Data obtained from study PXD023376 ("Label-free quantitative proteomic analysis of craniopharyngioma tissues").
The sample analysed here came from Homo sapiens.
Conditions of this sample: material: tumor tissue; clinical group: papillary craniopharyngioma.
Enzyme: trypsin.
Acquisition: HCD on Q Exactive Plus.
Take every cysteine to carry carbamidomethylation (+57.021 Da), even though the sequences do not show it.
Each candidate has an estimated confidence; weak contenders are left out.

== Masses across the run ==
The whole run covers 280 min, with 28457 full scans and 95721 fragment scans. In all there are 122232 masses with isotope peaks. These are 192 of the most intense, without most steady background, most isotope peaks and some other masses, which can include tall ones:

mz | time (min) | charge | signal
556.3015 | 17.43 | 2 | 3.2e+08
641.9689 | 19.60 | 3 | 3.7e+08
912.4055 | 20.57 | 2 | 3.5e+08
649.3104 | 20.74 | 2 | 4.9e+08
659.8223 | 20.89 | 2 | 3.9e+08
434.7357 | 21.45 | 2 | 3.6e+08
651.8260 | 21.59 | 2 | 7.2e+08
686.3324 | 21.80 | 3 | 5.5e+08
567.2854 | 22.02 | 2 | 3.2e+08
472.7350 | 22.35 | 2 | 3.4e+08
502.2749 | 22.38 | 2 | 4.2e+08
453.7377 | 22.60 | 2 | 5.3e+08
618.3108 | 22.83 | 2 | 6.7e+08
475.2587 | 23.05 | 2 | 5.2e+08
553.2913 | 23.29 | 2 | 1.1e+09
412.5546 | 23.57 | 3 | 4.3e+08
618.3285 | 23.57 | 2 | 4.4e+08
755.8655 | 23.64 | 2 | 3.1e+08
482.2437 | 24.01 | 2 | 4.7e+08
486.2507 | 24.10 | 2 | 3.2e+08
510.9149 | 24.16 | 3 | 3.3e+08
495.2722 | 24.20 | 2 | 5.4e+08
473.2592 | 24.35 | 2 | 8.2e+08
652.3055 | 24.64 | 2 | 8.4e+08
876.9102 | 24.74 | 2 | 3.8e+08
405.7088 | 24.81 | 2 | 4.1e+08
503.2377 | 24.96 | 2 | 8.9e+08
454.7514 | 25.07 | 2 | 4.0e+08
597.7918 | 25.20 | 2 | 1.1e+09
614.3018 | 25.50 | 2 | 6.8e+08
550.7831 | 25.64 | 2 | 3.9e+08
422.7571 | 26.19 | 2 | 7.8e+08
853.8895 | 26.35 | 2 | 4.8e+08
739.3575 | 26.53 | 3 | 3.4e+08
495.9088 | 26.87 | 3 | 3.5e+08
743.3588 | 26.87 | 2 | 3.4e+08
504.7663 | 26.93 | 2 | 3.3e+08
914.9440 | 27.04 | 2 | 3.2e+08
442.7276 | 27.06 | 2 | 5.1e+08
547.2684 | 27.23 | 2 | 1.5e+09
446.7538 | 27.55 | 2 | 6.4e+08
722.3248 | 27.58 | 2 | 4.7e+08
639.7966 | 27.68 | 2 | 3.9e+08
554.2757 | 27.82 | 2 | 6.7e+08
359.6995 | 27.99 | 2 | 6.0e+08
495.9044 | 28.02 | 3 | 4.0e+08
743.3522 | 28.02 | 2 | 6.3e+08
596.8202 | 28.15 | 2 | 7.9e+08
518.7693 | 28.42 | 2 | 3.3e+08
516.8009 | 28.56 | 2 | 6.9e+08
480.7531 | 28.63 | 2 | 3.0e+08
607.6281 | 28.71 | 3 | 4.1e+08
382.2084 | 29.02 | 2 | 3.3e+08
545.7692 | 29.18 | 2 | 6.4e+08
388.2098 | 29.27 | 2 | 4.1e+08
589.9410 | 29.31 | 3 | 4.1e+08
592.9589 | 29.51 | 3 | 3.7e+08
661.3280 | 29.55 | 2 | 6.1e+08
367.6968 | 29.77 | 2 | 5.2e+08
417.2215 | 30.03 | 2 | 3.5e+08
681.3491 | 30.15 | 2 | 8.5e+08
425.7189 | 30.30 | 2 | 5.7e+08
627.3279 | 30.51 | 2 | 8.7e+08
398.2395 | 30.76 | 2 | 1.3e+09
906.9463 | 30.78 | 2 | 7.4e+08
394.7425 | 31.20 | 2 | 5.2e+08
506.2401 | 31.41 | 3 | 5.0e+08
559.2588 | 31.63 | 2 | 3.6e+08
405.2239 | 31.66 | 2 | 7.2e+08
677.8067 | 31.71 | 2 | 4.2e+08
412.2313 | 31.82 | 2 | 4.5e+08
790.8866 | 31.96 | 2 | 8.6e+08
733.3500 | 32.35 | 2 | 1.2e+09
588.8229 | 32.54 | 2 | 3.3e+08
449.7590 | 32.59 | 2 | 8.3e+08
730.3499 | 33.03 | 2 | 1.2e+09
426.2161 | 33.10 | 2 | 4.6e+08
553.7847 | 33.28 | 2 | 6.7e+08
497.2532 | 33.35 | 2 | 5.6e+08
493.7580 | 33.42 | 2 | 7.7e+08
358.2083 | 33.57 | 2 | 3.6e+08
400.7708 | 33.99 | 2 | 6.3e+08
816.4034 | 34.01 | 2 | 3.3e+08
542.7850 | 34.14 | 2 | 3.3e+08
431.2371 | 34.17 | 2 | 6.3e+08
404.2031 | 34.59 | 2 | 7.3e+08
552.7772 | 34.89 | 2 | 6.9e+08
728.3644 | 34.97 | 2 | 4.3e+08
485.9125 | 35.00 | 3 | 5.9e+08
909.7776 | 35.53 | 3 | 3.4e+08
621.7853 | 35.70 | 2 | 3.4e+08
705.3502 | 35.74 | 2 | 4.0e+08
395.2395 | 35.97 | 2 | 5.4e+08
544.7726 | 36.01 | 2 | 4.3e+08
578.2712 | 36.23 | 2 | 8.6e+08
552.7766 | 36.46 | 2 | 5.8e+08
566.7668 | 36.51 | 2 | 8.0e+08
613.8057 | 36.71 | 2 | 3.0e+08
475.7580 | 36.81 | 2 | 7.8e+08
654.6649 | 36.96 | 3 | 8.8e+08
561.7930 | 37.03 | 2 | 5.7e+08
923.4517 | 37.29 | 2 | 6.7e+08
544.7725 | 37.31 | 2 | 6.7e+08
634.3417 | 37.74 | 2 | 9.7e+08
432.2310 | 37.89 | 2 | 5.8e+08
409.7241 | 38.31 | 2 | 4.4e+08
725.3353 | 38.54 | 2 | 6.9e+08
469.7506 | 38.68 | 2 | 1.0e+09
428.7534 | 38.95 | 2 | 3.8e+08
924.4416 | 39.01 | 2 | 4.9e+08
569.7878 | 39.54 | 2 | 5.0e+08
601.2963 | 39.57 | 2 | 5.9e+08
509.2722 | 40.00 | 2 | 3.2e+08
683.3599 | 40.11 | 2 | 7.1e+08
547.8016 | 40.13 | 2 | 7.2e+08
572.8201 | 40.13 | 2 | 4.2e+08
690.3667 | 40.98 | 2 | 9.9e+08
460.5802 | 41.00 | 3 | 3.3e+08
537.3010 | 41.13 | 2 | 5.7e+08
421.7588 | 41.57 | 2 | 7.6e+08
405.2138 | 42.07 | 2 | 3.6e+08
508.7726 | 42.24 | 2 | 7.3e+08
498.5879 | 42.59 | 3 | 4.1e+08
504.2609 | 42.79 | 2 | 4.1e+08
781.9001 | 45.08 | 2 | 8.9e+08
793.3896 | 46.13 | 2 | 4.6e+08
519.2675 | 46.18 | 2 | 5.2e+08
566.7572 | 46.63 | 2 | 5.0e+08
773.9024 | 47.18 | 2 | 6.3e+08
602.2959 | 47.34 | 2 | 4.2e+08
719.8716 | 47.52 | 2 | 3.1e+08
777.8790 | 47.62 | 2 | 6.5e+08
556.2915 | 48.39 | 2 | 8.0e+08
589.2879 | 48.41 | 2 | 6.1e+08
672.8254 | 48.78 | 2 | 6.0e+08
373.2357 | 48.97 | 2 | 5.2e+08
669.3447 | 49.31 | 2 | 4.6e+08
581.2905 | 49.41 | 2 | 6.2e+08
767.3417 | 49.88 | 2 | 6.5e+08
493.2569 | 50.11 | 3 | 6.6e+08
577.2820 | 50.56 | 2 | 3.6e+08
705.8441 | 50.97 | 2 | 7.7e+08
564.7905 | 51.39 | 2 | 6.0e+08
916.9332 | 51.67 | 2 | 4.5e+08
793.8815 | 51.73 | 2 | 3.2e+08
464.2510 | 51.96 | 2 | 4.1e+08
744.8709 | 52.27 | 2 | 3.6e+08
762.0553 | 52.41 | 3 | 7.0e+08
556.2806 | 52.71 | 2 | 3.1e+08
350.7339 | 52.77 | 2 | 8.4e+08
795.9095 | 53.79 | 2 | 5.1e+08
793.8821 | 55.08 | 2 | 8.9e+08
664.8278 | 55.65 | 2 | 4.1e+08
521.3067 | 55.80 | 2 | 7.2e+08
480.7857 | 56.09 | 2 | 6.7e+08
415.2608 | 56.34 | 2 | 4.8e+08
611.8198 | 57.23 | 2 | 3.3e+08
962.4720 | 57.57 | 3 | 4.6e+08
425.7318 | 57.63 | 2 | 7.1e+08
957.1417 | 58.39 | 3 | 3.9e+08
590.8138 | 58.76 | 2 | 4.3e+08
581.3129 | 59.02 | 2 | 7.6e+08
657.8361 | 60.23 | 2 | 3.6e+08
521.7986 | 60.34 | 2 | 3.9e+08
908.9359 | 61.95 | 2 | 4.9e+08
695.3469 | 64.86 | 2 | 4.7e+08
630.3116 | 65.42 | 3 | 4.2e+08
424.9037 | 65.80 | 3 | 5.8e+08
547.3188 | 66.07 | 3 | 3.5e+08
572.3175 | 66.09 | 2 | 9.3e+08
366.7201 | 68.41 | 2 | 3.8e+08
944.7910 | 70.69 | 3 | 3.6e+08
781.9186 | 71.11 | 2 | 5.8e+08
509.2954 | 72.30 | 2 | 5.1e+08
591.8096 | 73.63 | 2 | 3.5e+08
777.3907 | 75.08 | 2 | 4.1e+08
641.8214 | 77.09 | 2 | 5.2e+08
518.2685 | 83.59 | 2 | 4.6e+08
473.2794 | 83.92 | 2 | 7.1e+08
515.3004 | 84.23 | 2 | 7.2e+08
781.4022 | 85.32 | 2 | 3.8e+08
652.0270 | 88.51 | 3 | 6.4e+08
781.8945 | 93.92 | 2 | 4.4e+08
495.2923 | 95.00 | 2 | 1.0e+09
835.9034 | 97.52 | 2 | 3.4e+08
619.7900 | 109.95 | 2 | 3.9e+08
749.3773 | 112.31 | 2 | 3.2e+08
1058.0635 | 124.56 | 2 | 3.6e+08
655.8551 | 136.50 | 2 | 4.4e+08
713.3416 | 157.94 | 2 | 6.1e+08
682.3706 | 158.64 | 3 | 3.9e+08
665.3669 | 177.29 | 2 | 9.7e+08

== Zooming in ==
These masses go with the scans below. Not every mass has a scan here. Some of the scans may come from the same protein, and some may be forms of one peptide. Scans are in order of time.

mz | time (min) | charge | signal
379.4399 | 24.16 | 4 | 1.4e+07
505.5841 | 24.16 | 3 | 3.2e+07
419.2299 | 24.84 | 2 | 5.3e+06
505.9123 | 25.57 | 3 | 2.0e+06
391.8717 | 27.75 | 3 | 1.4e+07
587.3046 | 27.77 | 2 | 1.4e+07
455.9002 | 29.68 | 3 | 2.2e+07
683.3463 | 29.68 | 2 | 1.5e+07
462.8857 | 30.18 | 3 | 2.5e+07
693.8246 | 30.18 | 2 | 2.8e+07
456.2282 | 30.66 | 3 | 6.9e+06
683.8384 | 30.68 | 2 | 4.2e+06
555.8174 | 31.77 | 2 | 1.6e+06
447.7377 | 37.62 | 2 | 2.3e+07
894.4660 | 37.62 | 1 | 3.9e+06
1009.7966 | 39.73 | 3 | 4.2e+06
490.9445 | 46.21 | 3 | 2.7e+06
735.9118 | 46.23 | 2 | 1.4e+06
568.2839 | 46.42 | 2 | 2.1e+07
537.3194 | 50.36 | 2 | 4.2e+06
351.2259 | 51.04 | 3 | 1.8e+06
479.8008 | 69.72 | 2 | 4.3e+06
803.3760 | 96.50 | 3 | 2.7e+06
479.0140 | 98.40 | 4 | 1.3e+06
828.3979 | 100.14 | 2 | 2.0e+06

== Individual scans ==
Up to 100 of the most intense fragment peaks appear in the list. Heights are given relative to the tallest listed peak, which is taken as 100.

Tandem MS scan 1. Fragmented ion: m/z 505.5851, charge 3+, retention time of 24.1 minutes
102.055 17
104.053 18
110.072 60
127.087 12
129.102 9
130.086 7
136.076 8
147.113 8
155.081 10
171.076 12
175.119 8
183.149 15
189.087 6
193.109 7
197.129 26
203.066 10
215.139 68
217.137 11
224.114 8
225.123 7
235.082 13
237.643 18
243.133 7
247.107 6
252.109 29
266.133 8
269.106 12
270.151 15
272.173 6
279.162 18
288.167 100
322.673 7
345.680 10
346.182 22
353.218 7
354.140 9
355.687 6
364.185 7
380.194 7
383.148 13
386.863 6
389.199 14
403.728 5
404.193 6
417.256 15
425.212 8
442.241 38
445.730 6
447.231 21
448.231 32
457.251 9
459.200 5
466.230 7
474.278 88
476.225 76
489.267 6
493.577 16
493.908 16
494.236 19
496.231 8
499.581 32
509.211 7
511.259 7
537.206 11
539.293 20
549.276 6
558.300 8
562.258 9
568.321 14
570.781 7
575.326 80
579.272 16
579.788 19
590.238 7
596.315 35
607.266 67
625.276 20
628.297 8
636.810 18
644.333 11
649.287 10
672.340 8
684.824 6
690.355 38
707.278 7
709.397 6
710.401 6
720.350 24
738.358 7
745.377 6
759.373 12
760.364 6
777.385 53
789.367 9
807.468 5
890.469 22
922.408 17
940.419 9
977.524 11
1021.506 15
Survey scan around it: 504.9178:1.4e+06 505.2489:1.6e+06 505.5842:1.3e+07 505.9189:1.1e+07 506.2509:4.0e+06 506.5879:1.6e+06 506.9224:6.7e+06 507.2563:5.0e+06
Best match: ELNHMLSDTGNRK
Probability: 99%
From: Protein S100-A16 (S100A16, Q96FQ6)
Peak identities: 102.055 a1+, 104.053 immonium M, 110.072 immonium H, 129.102 y1-H2O+, 130.086 y1-NH3+, 147.113 y1+, 203.066 internal SD, 215.139 a2+, 224.114 internal NH-CO, 225.123 b2-H2O+, 237.643 y4++, 243.133 b2+, 252.109 internal NH, 269.106 internal HM, 279.162 y5-H2O++, 288.167 y5++, 345.680 y6++, 380.194 y7-H2O++, 383.148 internal NHM, 386.863 y10+++, 389.199 y7++, 404.193 b7-H2O++, 417.256 y3+, 457.251 y4-NH3+, 474.278 y4+, 476.225 b4-H2O+, 494.236 b4+, 496.231 internal LNHM, 499.581 parent-H2O+++, 511.259 y9++, 558.300 y5-NH3+, 570.781 y10-H2O++, 575.326 y5+, 579.788 y10++, 607.266 b5-H2O+, 625.276 b5+, 628.297 y11-NH3++, 636.810 y11++, 672.340 y6-H2O+, 684.824 b12++, 690.355 y6+, 720.350 b6-H2O+, 738.358 b6+, 759.373 y7-H2O+, 760.364 y7-NH3+, 777.385 y7+, 890.469 y8+, 922.408 b8-H2O+, 940.419 b8+, 1021.506 y9+

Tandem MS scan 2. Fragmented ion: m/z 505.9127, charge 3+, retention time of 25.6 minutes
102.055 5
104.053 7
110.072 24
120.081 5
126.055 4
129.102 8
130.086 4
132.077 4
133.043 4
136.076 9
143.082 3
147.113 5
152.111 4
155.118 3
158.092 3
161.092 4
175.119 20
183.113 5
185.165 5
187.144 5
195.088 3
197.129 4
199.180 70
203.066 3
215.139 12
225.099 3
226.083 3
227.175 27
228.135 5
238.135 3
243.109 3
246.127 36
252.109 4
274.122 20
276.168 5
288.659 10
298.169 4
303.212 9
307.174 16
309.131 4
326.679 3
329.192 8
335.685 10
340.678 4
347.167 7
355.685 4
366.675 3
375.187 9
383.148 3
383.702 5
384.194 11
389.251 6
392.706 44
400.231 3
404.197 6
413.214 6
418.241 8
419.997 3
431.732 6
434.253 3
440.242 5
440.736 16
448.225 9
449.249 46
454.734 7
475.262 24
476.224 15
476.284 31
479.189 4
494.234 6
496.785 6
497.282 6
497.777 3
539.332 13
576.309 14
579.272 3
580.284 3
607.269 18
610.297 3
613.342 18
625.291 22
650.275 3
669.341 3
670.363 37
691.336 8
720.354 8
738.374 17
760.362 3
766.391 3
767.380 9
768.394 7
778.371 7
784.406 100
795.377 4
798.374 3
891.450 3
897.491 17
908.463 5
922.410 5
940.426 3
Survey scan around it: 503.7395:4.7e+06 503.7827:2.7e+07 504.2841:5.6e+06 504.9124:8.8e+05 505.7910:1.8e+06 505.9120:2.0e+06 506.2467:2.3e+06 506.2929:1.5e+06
Relative to scan 1, this peptide measures about 0.98 Da heavier. Recurring here: scan 1's b4+, b8+ and y1+. Moved by the same mass, divided by the ion's charge: that scan's y3+ to 418.241, y4+ to 475.262, y4++ to 238.135, y5+ to 576.309, y5++ to 288.659.
Best match: ELNHMLSDTGN[+0.9840]RK
Probability: 50%
Runners-up: ELNHMLSDTGNR[+0.9840]K (prob. 45%)
These differ only in where the modification sits.
From: Protein S100-A16 (S100A16, Q96FQ6)
Peak identities for the leading candidate: 102.055 a1+, 104.053 immonium M, 110.072 immonium H, 129.102 y1-H2O+, 130.086 y1-NH3+, 147.113 y1+, 152.111 y2++, 215.139 a2+, 238.135 y4++, 288.659 y5++, 303.212 y2+, 383.148 internal NHM, 400.231 y3-H2O+, 404.197 b7-H2O++, 418.241 y3+, 475.262 y4+, 476.224 b4-H2O+, 494.234 b4+, 576.309 y5+, 580.284 y10++, 607.269 b11++, 691.336 y6+, 720.354 b6-H2O+, 760.362 y7-H2O+, 778.371 y7+, 891.450 y8+, 922.410 b8-H2O+, 940.426 b8+

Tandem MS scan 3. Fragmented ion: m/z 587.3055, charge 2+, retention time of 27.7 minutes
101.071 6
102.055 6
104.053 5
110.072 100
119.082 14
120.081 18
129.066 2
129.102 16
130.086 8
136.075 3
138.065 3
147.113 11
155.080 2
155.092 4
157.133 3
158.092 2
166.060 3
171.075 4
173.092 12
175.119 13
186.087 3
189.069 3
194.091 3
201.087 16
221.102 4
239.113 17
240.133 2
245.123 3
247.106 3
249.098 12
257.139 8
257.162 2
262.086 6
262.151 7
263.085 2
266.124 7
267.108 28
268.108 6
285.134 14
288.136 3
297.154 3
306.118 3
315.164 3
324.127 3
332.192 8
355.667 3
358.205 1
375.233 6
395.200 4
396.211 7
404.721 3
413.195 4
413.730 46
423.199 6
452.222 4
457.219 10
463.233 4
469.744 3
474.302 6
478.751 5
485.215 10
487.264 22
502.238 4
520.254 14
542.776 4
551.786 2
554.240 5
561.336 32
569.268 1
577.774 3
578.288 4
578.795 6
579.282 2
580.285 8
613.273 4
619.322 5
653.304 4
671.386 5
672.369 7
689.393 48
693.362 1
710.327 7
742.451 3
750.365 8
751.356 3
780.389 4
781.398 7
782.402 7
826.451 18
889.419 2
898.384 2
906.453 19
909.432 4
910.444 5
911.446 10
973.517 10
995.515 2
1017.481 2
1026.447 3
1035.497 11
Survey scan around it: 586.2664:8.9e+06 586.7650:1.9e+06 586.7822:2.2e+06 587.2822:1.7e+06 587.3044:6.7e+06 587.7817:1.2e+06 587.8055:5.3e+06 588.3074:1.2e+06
Best match: AEFHQSVISR
Probability: 99%
From: Desmoglein-3 (DSG3, P32926)
Peak identities: 101.071 immonium Q, 102.055 immonium E, 110.072 immonium H, 120.081 immonium F, 158.092 y1-NH3+, 173.092 a2+, 175.119 y1+, 201.087 b2+, 245.123 y2-NH3+, 257.139 internal FH-CO, 262.151 y2+, 266.124 internal HQ, 285.134 internal FH, 297.154 internal QSV-H2O, 315.164 internal QSV, 358.205 y3-NH3+, 375.233 y3+, 404.721 y7-H2O++, 413.195 internal FHQ, 413.730 y7++, 452.222 internal HQSV, 457.219 a4+, 474.302 y4+, 478.751 y8-NH3++, 485.215 b4+, 487.264 y8++, 542.776 y9-H2O++, 551.786 y9++, 561.336 y5+, 578.795 parent-NH3++, 613.273 b5+, 671.386 y6-H2O+, 672.369 y6-NH3+, 689.393 y6+, 826.451 y7+, 973.517 y8+

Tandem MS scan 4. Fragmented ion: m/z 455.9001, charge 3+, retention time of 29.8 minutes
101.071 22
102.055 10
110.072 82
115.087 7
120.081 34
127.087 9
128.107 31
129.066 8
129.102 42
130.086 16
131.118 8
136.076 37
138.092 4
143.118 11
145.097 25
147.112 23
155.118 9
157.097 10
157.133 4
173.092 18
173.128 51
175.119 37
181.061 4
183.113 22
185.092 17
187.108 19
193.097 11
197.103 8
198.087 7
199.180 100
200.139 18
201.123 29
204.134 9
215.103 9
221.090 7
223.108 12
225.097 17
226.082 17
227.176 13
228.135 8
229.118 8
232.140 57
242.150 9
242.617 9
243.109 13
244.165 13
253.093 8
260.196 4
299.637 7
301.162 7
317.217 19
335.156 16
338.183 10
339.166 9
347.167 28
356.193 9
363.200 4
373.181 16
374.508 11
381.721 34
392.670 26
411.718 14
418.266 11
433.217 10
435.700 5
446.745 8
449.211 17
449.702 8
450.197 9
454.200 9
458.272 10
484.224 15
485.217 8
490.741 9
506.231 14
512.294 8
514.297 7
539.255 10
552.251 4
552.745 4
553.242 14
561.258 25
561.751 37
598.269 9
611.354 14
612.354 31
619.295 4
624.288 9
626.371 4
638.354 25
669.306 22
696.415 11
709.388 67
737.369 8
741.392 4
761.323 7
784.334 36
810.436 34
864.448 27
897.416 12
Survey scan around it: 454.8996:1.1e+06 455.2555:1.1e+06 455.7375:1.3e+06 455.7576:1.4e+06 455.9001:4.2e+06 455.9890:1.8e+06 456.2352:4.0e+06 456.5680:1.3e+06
Best match: LIQNLDANHDGR
Probability: 99%
From: Protein S100-A16 (S100A16, Q96FQ6)
Peak identities: 101.071 immonium Q, 110.072 immonium H, 175.119 y1+, 199.180 a2+, 227.176 b2+, 232.140 y2+, 242.617 y4++, 299.637 y5++, 335.156 y6++, 347.167 y3+, 356.193 internal IQN, 392.670 y7++, 449.211 y8++, 484.224 y4+, 506.231 y9++, 561.258 y10-H2O++, 561.751 y10-NH3++, 598.269 y5+, 669.306 y6+, 784.334 y7+, 897.416 y8+

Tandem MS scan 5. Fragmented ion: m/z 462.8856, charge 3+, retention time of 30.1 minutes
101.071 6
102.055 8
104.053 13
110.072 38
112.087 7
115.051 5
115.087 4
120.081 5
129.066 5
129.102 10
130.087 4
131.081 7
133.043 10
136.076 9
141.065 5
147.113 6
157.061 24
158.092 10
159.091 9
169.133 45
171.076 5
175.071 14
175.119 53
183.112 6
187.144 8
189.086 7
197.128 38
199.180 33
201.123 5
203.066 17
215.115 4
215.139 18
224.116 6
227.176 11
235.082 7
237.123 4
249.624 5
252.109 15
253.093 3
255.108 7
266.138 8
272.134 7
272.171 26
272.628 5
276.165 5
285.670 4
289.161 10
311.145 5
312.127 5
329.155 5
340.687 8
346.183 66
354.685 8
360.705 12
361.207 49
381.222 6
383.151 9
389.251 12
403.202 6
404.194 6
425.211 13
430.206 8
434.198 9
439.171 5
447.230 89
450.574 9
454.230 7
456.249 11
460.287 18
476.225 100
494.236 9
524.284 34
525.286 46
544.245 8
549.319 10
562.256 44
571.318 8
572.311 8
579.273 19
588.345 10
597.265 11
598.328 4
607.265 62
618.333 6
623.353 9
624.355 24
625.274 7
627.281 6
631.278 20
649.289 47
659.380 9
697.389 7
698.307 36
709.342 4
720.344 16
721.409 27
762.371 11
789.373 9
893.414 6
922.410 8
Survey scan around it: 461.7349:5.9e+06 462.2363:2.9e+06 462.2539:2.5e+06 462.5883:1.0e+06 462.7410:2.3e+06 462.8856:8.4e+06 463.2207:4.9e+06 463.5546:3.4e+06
Relative to scan 1, this peptide measures about 128.10 Da lighter. Shared peaks include scan 1's b4+ and b5+. Shifted by that mass, divided by the ion's charge: scan 1's y3+ to 289.161 (y2+ here), y4+ to 346.183 (y3+ here), y5+ to 447.230 (y4+ here), y5++ to 224.116 (y4++ here), y6+ to 562.256 (y5+ here).
Best match: ELNHMLSDTGNR
Probability: 99%
From: Protein S100-A16 (S100A16, Q96FQ6)
Peak identities: 102.055 a1+, 104.053 immonium M, 110.072 immonium H, 112.087 immonium R-NH3, 158.092 y1-NH3+, 175.071 internal SD-CO, 175.119 y1+, 183.112 internal LS-H2O, 201.123 internal LS, 203.066 internal SD, 215.115 y4-H2O++, 215.139 a2+, 224.116 y4++, 252.109 internal NH, 272.134 y2-NH3+, 272.628 y5-H2O++, 289.161 y2+, 329.155 y3-NH3+, 346.183 y3+, 383.151 internal NHM, 404.194 b7-H2O++, 430.206 y4-NH3+, 447.230 y4+, 476.225 b4-H2O+, 494.236 b4+, 544.245 y5-H2O+, 562.256 y5+, 607.265 b5-H2O+, 625.274 b5+, 631.278 y6-H2O+, 649.289 y6+, 720.344 b6-H2O+, 762.371 y7+, 893.414 y8+, 922.410 b8-H2O+

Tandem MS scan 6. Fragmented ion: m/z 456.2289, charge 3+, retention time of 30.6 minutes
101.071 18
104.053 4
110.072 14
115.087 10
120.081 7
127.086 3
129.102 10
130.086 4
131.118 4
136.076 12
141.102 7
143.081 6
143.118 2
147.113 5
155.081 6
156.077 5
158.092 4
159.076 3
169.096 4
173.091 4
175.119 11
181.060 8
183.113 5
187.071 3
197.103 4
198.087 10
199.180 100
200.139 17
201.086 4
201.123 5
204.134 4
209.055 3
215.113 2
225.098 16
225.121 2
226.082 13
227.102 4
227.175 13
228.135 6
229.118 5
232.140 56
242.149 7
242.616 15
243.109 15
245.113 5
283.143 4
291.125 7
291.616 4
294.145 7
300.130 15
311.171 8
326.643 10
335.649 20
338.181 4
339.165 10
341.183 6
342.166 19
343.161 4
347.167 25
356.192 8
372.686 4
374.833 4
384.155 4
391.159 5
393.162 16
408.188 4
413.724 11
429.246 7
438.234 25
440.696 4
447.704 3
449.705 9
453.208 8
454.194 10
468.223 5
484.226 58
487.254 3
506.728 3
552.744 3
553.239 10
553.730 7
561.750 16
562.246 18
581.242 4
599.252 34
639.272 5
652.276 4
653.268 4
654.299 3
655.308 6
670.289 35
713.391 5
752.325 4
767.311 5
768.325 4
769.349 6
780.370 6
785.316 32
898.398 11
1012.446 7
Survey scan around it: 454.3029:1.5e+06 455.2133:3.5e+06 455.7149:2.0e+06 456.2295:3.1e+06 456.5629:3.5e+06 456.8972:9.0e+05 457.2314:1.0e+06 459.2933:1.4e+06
Compared with scan 4, this peptide measures about 0.99 Da heavier. Shared peaks include scan 4's b2+, y1+, y2+, y3+, y4+ and y4++. Shifted by that mass, divided by the ion's charge: that scan's y5+ to 599.252, y5++ to 300.130, y6+ to 670.289, y6++ to 335.649, y7+ to 785.316.
Best match: LIQNLDAN[+0.9840]HDGR
Probability: 99%
From: Protein S100-A16 (S100A16, Q96FQ6)
Peak identities: 101.071 immonium Q, 110.072 immonium H, 158.092 y1-NH3+, 159.076 internal DA-CO, 175.119 y1+, 187.071 internal DA, 199.180 a2+, 200.139 internal NL-CO, 201.123 internal LD-CO, 215.113 y2-NH3+, 227.175 b2+, 228.135 internal NL, 229.118 internal LD, 232.140 y2+, 242.149 internal IQ, 242.616 y4++, 243.109 internal QN, 291.125 y5-H2O++, 291.616 y5-NH3++, 300.130 y5++, 326.643 y6-H2O++, 335.649 y6++, 343.161 internal NLD, 347.167 y3+, 356.192 internal IQN, 384.155 y7-H2O++, 393.162 y7++, 440.696 y8-H2O++, 449.705 y8++, 484.226 y4+, 506.728 y9++, 561.750 y10-H2O++, 562.246 y10-NH3++, 581.242 y5-H2O+, 599.252 y5+, 652.276 y6-H2O+, 653.268 y6-NH3+, 670.289 y6+, 767.311 y7-H2O+, 785.316 y7+, 898.398 y8+, 1012.446 y9+

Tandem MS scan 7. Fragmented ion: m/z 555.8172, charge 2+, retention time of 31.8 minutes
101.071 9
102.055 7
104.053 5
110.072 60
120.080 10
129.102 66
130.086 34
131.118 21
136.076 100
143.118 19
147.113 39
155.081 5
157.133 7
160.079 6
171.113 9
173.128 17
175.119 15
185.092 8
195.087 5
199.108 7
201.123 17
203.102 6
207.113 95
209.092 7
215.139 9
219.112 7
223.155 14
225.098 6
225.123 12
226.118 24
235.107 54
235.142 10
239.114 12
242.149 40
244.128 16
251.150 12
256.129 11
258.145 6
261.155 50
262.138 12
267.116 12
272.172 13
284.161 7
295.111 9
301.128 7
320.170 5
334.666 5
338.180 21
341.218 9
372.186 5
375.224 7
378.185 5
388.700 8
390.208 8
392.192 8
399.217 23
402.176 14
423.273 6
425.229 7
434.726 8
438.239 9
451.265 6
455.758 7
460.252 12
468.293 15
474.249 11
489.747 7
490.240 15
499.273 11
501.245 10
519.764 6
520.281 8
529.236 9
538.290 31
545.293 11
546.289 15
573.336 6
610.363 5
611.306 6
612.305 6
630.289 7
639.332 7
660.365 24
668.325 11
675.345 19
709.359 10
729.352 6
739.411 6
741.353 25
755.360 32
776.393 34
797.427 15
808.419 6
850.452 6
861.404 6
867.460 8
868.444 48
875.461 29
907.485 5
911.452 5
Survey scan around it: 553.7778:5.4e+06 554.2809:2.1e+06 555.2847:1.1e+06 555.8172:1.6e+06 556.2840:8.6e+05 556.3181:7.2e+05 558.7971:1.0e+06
Best match: LSLHSIAQNK
Probability: 99%
From: Guanine nucleotide exchange factor VAV2 (VAV2, P52735)
Peak identities: 101.071 immonium Q, 110.072 immonium H, 129.102 y1-H2O+, 130.086 y1-NH3+, 147.113 y1+, 173.128 a2+, 201.123 b2+, 244.128 y2-NH3+, 261.155 y2+, 320.170 internal SLH-H2O, 338.180 internal SLH, 372.186 y3-NH3+, 390.208 y7-H2O++, 399.217 y7++, 423.273 a4+, 451.265 b4+, 455.758 y8++, 460.252 y4+, 474.249 b9-NH3++, 499.273 y9++, 573.336 y5+, 660.365 y6+, 797.427 y7+

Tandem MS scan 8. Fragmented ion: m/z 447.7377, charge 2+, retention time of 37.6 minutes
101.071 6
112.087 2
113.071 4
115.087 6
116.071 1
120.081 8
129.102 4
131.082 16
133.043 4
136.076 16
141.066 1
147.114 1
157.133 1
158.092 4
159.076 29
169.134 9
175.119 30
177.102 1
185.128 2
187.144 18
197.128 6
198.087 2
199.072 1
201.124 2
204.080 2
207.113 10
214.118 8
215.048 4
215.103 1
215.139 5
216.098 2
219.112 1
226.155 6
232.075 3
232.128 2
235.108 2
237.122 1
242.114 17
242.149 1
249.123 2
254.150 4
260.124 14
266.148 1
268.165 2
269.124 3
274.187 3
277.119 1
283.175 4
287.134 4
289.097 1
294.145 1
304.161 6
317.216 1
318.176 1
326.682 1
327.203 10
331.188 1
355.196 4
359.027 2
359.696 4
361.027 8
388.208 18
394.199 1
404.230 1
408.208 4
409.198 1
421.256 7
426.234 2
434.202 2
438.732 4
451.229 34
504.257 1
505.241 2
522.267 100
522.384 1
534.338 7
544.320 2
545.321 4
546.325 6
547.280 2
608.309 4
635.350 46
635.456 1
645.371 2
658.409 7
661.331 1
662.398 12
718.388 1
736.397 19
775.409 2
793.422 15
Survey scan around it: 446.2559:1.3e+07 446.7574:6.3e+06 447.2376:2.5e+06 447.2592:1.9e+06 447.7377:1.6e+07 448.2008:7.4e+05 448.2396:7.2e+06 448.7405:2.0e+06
Best match: TGTLAFER
Probability: 99%
From: Arachidonate 5-lipoxygenase-activating protein (ALOX5AP, P20292)
Peak identities: 112.087 immonium R-NH3, 120.081 immonium F, 131.082 a2+, 141.066 b2-H2O+, 157.133 internal LA-CO, 158.092 y1-NH3+, 159.076 b2+, 175.119 y1+, 185.128 internal LA, 187.144 internal TL-CO, 197.128 internal TL-H2O, 215.139 internal TL, 219.112 internal AF, 232.128 a3+, 242.114 b3-H2O+, 249.123 internal FE-CO, 260.124 b3+, 277.119 internal FE, 287.134 y2-NH3+, 304.161 y2+, 318.176 y5++, 355.196 b4-H2O+, 359.696 y6-H2O++, 388.208 y7-H2O++, 426.234 b5-H2O+, 434.202 y3-NH3+, 438.732 parent-H2O++, 451.229 y3+, 504.257 y4-H2O+, 505.241 y4-NH3+, 522.267 y4+, 635.350 y5+, 718.388 y6-H2O+, 736.397 y6+, 775.409 y7-H2O+, 793.422 y7+

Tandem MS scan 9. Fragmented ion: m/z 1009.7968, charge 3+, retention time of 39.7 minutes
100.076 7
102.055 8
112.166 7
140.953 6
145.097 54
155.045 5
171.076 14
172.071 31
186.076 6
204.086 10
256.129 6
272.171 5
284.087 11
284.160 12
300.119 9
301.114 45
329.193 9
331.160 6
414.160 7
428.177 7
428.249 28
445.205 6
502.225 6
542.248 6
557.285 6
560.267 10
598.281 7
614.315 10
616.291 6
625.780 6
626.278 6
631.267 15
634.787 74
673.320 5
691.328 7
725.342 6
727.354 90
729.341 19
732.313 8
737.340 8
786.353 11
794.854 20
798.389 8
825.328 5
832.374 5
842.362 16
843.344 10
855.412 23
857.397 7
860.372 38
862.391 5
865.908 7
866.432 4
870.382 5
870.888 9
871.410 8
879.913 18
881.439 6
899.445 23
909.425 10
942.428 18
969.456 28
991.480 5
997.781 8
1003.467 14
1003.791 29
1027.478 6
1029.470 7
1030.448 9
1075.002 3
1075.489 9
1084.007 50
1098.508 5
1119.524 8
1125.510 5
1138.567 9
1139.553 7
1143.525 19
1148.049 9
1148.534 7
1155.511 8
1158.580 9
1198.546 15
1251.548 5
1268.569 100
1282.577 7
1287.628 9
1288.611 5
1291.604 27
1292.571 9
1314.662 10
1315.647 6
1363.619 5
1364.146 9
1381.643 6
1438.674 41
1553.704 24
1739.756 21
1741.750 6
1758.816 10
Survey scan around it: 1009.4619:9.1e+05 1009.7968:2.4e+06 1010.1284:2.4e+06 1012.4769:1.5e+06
Best match: unidentified

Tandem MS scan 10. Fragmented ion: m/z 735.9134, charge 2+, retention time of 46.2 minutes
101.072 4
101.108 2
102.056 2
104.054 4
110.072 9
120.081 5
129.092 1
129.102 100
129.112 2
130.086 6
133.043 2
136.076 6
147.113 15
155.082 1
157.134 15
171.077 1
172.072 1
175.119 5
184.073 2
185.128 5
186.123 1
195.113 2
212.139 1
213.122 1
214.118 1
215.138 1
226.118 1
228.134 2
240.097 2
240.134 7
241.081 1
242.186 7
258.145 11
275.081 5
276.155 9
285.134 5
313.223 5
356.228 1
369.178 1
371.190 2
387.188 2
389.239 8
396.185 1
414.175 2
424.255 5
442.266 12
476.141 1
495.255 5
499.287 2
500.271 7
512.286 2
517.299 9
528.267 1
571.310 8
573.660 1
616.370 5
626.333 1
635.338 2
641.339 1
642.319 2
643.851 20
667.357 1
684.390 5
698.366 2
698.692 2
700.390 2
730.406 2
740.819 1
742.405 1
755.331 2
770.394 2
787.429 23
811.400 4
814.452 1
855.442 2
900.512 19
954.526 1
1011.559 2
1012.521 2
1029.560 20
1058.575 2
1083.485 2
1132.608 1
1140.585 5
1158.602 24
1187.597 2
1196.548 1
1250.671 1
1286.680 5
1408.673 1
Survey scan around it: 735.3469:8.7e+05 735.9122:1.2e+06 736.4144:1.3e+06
Best match: ALKEEIGNVQLEK
Probability: 99%
From: Kinectin (KTN1, Q86UP2)
Peak identities: 101.072 immonium Q, 101.108 immonium K, 102.056 immonium E, 129.102 y1-H2O+, 130.086 y1-NH3+, 147.113 y1+, 157.134 a2+, 172.072 internal GN, 185.128 b2+, 186.123 internal NV-CO, 214.118 internal NV, 228.134 internal VQ, 242.186 internal LK, 258.145 y2-H2O+, 276.155 y2+, 313.223 b3+, 369.178 internal KEE-H2O, 371.190 internal QLE, 387.188 internal KEE, 389.239 y3+, 424.255 b4-H2O+, 442.266 b4+, 499.287 y4-H2O+, 500.271 y4-NH3+, 517.299 y4+, 571.310 b5+, 616.370 y5+, 635.338 y11-NH3++, 643.851 y11++, 667.357 b6-NH3+, 684.390 b6+, 700.390 y12++, 730.406 y6+, 770.394 y7-NH3+, 787.429 y7+, 855.442 b8+, 900.512 y8+, 954.526 b9+, 1011.559 y9-H2O+, 1012.521 y9-NH3+, 1029.560 y9+, 1140.585 y10-H2O+, 1158.602 y10+, 1286.680 y11+

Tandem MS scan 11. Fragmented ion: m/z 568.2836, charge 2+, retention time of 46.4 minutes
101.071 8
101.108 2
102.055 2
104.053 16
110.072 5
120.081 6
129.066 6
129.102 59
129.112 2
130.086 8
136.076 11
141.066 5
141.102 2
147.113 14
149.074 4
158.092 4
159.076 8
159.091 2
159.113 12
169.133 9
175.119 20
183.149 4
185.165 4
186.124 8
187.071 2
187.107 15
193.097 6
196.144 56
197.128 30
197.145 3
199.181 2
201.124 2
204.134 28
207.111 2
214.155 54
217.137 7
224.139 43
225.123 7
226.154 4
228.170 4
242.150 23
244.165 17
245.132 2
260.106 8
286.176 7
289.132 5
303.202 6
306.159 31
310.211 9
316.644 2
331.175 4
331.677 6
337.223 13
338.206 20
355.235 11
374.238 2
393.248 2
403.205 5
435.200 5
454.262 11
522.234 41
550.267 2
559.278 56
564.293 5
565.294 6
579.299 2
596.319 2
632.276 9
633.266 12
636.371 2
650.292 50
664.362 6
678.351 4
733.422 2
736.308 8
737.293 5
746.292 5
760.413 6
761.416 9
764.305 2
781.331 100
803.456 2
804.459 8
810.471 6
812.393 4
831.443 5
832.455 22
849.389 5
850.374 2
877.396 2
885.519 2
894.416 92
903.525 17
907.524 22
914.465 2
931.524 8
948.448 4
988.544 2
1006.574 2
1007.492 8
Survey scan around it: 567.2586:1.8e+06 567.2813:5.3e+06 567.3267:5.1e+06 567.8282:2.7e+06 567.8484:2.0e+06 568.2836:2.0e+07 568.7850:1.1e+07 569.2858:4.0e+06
Best match: QLIMQSEMR
Probability: 99%
From: Plasminogen receptor (KT) (PLGRKT, Q9HBL7)
Peak identities: 101.071 a1+, 102.055 immonium E, 104.053 immonium M, 129.112 immonium R, 158.092 y1-NH3+, 175.119 y1+, 214.155 a2+, 217.137 internal IM-CO, 224.139 b2-H2O+, 225.123 b2-NH3+, 242.150 b2+, 245.132 internal IM, 260.106 internal MQ, 289.132 y2-NH3+, 306.159 y2+, 316.644 y5-H2O++, 337.223 b3-H2O+, 338.206 b3-NH3+, 355.235 b3+, 435.200 y3+, 522.234 y4+, 559.278 parent-H2O++, 596.319 b5-H2O+, 632.276 y5-H2O+, 633.266 y5-NH3+, 650.292 y5+, 764.305 y6-NH3+, 781.331 y6+, 812.393 b7-H2O+, 877.396 y7-NH3+, 894.416 y7+, 1007.492 y8+

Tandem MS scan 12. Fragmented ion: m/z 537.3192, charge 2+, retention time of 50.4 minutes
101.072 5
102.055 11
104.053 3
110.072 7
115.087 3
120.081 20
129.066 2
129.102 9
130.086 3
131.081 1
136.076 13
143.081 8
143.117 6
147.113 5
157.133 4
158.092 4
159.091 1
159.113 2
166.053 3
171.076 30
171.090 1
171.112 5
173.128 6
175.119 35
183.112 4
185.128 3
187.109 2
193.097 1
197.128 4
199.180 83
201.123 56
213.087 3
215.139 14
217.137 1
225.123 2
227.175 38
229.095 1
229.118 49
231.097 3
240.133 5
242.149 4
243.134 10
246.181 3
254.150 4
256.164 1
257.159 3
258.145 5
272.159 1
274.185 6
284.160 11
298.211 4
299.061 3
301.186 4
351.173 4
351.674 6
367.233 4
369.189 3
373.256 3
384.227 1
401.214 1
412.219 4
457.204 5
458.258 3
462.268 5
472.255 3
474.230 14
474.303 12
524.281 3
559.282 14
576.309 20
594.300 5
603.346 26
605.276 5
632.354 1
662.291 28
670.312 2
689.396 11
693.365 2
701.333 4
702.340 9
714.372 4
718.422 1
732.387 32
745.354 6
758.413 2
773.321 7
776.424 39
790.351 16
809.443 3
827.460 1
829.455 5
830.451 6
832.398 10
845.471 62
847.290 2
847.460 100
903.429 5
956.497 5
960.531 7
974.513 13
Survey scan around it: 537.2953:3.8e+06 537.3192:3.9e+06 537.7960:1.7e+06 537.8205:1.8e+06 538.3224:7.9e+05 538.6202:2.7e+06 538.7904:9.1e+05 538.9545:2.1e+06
Best match: LLASINSTVR
Probability: 99%
From: DNA damage-binding protein 1 (DDB1, Q16531)
Peak identities: 158.092 y1-NH3+, 175.119 y1+, 199.180 a2+, 227.175 b2+, 254.150 internal LAS-H2O, 257.159 y2-NH3+, 272.159 internal LAS, 274.185 y2+, 298.211 b3+, 367.233 b4-H2O+, 462.268 y4+, 559.282 y5-NH3+, 576.309 y5+, 689.396 y6+, 758.413 y7-H2O+, 776.424 y7+, 829.455 y8-H2O+, 847.460 y8+
Likely interfering peptide: VELEETVVR, charge 2, m/z 537.30; its peaks: 229.118 b2+, 373.256 y3+, 474.303 y4+, 603.346 y5+, 701.333 b6+, 732.387 y6+, 845.471 y7+, 974.513 y8+

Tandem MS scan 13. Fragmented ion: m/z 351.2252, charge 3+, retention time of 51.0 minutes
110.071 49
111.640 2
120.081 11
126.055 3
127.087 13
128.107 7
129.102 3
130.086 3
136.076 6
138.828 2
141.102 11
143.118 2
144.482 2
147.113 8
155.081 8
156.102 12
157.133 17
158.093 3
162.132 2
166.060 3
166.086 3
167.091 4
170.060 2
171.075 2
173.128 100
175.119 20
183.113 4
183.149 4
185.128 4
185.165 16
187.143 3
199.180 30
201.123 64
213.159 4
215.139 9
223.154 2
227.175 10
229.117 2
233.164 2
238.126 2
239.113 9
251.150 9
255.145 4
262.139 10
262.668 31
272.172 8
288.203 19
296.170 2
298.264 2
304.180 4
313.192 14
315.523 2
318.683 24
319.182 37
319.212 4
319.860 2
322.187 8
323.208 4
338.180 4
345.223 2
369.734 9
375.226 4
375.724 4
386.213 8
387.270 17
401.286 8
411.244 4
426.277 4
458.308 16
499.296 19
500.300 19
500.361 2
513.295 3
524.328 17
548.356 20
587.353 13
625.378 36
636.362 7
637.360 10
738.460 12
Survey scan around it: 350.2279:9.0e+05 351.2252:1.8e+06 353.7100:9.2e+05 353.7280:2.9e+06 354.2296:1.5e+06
Best match: SIILTHVIR
Probability: 99%
From: Engulfment and cell motility protein 1 (ELMO1, Q92556)
Peak identities: 110.071 immonium H, 158.093 y1-NH3+, 173.128 a2+, 175.119 y1+, 183.113 b2-H2O+, 185.165 internal VI-CO, 187.143 internal LT-CO, 199.180 internal II-CO, 201.123 b2+, 213.159 internal VI, 215.139 internal LT, 227.175 internal II, 239.113 internal TH, 262.668 y4++, 288.203 y2+, 313.192 y5++, 338.180 internal THV, 345.223 parent-H2O+++, 369.734 y6++, 387.270 y3+, 426.277 y7++, 524.328 y4+, 625.378 y5+, 738.460 y6+

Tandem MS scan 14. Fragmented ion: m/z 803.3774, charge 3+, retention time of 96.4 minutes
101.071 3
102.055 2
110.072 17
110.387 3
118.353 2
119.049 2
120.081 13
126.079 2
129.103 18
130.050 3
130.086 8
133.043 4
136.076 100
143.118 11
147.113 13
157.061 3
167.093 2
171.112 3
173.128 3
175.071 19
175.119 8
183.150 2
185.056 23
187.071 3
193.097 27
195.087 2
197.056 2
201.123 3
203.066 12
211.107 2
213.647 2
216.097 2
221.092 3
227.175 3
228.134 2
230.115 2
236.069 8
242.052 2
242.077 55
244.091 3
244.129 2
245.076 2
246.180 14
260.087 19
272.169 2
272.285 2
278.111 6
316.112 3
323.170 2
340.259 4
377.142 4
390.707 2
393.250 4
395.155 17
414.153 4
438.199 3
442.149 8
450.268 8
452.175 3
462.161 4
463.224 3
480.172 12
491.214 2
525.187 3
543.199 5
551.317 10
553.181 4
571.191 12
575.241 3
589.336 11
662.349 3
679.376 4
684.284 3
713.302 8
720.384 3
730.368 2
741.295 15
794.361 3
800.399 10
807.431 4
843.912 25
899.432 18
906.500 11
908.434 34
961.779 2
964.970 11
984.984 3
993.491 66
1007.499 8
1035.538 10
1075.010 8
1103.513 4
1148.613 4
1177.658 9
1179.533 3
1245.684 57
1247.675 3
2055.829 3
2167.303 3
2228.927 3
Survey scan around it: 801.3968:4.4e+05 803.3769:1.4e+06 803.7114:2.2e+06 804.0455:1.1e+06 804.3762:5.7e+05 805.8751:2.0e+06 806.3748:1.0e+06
Best match: DSGYGIESCGHPIEVQQTGFVK
Probability: 99%
From: Desmoglein-3 (DSG3, P32926)
Peak identities: 101.071 immonium Q, 102.055 immonium E, 110.072 immonium H, 120.081 immonium F, 129.103 y1-H2O+, 130.086 y1-NH3+, 133.043 immonium C(cam), 136.076 immonium Y, 143.118 internal GI-CO, 147.113 y1+, 167.093 internal GH-CO, 171.112 internal GI, 175.071 a2+, 185.056 b2-H2O+, 193.097 internal GY-CO, 195.087 internal GH, 203.066 b2+, 221.092 internal GY, 228.134 internal VQ, 230.115 internal QT, 242.077 b3-H2O+, 246.180 y2+, 260.087 b3+, 278.111 internal GYG, 393.250 y3+, 442.149 internal SCGH, 450.268 y4+, 452.175 a5+, 462.161 b5-H2O+, 480.172 b5+, 551.317 y5+, 575.241 b6-H2O+, 662.349 y6-NH3+, 679.376 y6+, 720.384 y13++, 800.399 y14++, 807.431 y7+, 843.912 y15++, 899.432 y16-H2O++, 906.500 y8+, 908.434 y16++, 964.970 y17++, 984.984 y18-NH3++, 993.491 y18++, 1035.538 y9+, 1075.010 y19++, 1103.513 y20++, 1148.613 y10+, 1245.684 y11+

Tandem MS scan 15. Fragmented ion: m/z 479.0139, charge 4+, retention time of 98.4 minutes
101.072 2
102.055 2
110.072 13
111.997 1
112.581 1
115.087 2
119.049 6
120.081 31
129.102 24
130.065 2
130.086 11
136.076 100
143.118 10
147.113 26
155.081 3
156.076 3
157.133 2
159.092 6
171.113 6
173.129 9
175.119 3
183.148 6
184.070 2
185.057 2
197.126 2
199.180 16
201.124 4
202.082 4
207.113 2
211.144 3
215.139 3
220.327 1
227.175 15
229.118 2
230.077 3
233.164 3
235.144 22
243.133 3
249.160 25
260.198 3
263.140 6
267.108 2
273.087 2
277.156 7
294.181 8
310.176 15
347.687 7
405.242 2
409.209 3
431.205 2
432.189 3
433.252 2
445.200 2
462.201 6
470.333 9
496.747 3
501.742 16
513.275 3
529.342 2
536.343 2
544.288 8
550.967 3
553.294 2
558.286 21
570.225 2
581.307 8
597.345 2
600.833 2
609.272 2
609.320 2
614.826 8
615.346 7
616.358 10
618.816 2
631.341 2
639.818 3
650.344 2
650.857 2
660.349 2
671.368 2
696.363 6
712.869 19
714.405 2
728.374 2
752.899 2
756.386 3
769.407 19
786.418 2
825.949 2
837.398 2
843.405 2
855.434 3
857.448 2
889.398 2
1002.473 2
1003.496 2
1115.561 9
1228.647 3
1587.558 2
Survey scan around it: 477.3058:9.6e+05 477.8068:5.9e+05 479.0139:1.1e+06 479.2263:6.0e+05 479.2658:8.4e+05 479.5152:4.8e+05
Best match: VYLLYRPGHYDILYK
Probability: 95%
From: Ubiquitin thioesterase OTUB1 (OTUB1, Q96FW1)
Peak identities: 110.072 immonium H, 129.102 y1-H2O+, 130.086 y1-NH3+, 136.076 immonium Y, 147.113 y1+, 235.144 a2+, 263.140 b2+, 310.176 y2+, 433.252 internal LYR, 513.275 y12+++, 536.343 y4+, 544.288 y9-H2O++, 550.967 y13+++, 553.294 y9++, 631.341 y10++, 712.869 y11++, 769.407 y12++, 825.949 y13++

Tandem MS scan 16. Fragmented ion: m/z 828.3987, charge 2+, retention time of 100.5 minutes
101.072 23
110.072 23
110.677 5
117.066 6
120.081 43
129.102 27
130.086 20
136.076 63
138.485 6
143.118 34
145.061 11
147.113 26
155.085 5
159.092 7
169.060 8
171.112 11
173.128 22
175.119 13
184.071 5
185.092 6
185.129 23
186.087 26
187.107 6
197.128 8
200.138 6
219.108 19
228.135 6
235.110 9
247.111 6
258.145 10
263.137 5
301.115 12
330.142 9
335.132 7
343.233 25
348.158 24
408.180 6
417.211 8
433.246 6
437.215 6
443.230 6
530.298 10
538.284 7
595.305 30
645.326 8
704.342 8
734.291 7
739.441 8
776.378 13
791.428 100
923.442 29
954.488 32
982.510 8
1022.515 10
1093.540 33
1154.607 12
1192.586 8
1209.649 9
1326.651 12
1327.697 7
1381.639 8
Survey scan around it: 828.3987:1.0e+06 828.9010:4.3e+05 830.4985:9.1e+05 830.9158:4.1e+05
Best match: GSGQGDSLYPVGYLDK
Probability: 99%
From: ER membrane protein complex subunit 4 (EMC4, Q5J8M3)
Peak identities: 101.072 immonium Q, 117.066 a2+, 129.102 y1-H2O+, 130.086 y1-NH3+, 136.076 immonium Y, 145.061 b2+, 147.113 y1+, 184.071 b3-H2O+, 301.115 internal QGD, 330.142 b4+, 417.211 internal YPVG, 433.246 internal VGYL, 530.298 internal PVGYL, 538.284 y4+, 595.305 y5+, 645.326 internal PVGYLD, 791.428 y7+, 954.488 y8+, 1154.607 y10+, 1326.651 y12+

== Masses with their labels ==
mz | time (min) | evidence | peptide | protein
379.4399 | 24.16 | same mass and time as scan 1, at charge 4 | ELNHMLSDTGNRK | S100A16
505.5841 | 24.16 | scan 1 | ELNHMLSDTGNRK | S100A16
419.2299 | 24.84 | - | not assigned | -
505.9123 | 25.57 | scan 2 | ELNHMLSDTGN[+0.9840]RK (site uncertain) | S100A16
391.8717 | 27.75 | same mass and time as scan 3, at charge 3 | AEFHQSVISR | DSG3
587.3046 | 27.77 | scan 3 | AEFHQSVISR | DSG3
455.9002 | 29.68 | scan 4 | LIQNLDANHDGR | S100A16
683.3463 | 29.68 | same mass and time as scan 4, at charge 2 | LIQNLDANHDGR | S100A16
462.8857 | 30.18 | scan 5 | ELNHMLSDTGNR | S100A16
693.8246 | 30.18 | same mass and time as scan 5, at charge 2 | ELNHMLSDTGNR | S100A16
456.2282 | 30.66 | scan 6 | LIQNLDAN[+0.9840]HDGR | S100A16
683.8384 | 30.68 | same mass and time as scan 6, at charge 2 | LIQNLDAN[+0.9840]HDGR | S100A16
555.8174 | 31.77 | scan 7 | LSLHSIAQNK | VAV2
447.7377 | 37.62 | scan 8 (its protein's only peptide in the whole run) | TGTLAFER | ALOX5AP (rests on one peptide)
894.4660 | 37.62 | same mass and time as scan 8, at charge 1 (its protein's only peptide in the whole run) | TGTLAFER | ALOX5AP (rests on one peptide)
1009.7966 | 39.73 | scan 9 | not assigned | -
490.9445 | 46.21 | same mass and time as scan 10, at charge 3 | ALKEEIGNVQLEK | KTN1
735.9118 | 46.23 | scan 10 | ALKEEIGNVQLEK | KTN1
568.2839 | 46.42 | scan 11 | QLIMQSEMR | PLGRKT
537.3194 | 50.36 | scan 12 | LLASINSTVR | DDB1
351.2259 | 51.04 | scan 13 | SIILTHVIR | ELMO1
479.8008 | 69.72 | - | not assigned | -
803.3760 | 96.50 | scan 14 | DSGYGIESCGHPIEVQQTGFVK | DSG3
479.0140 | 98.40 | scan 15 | VYLLYRPGHYDILYK | OTUB1
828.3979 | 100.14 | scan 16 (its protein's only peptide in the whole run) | GSGQGDSLYPVGYLDK | EMC4 (rests on one peptide)

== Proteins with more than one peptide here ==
- Scans 1, 2, 4, 5 and 6: 3 peptides of Protein S100-A16 (S100A16, Q96FQ6). These scans cover residues 45-57 and 62-73 of its 103 residues.
- Scans 3 and 14: 2 peptides of Desmoglein-3 (DSG3, P32926). These scans cover residues 353-362 and 876-897 of its 999 residues.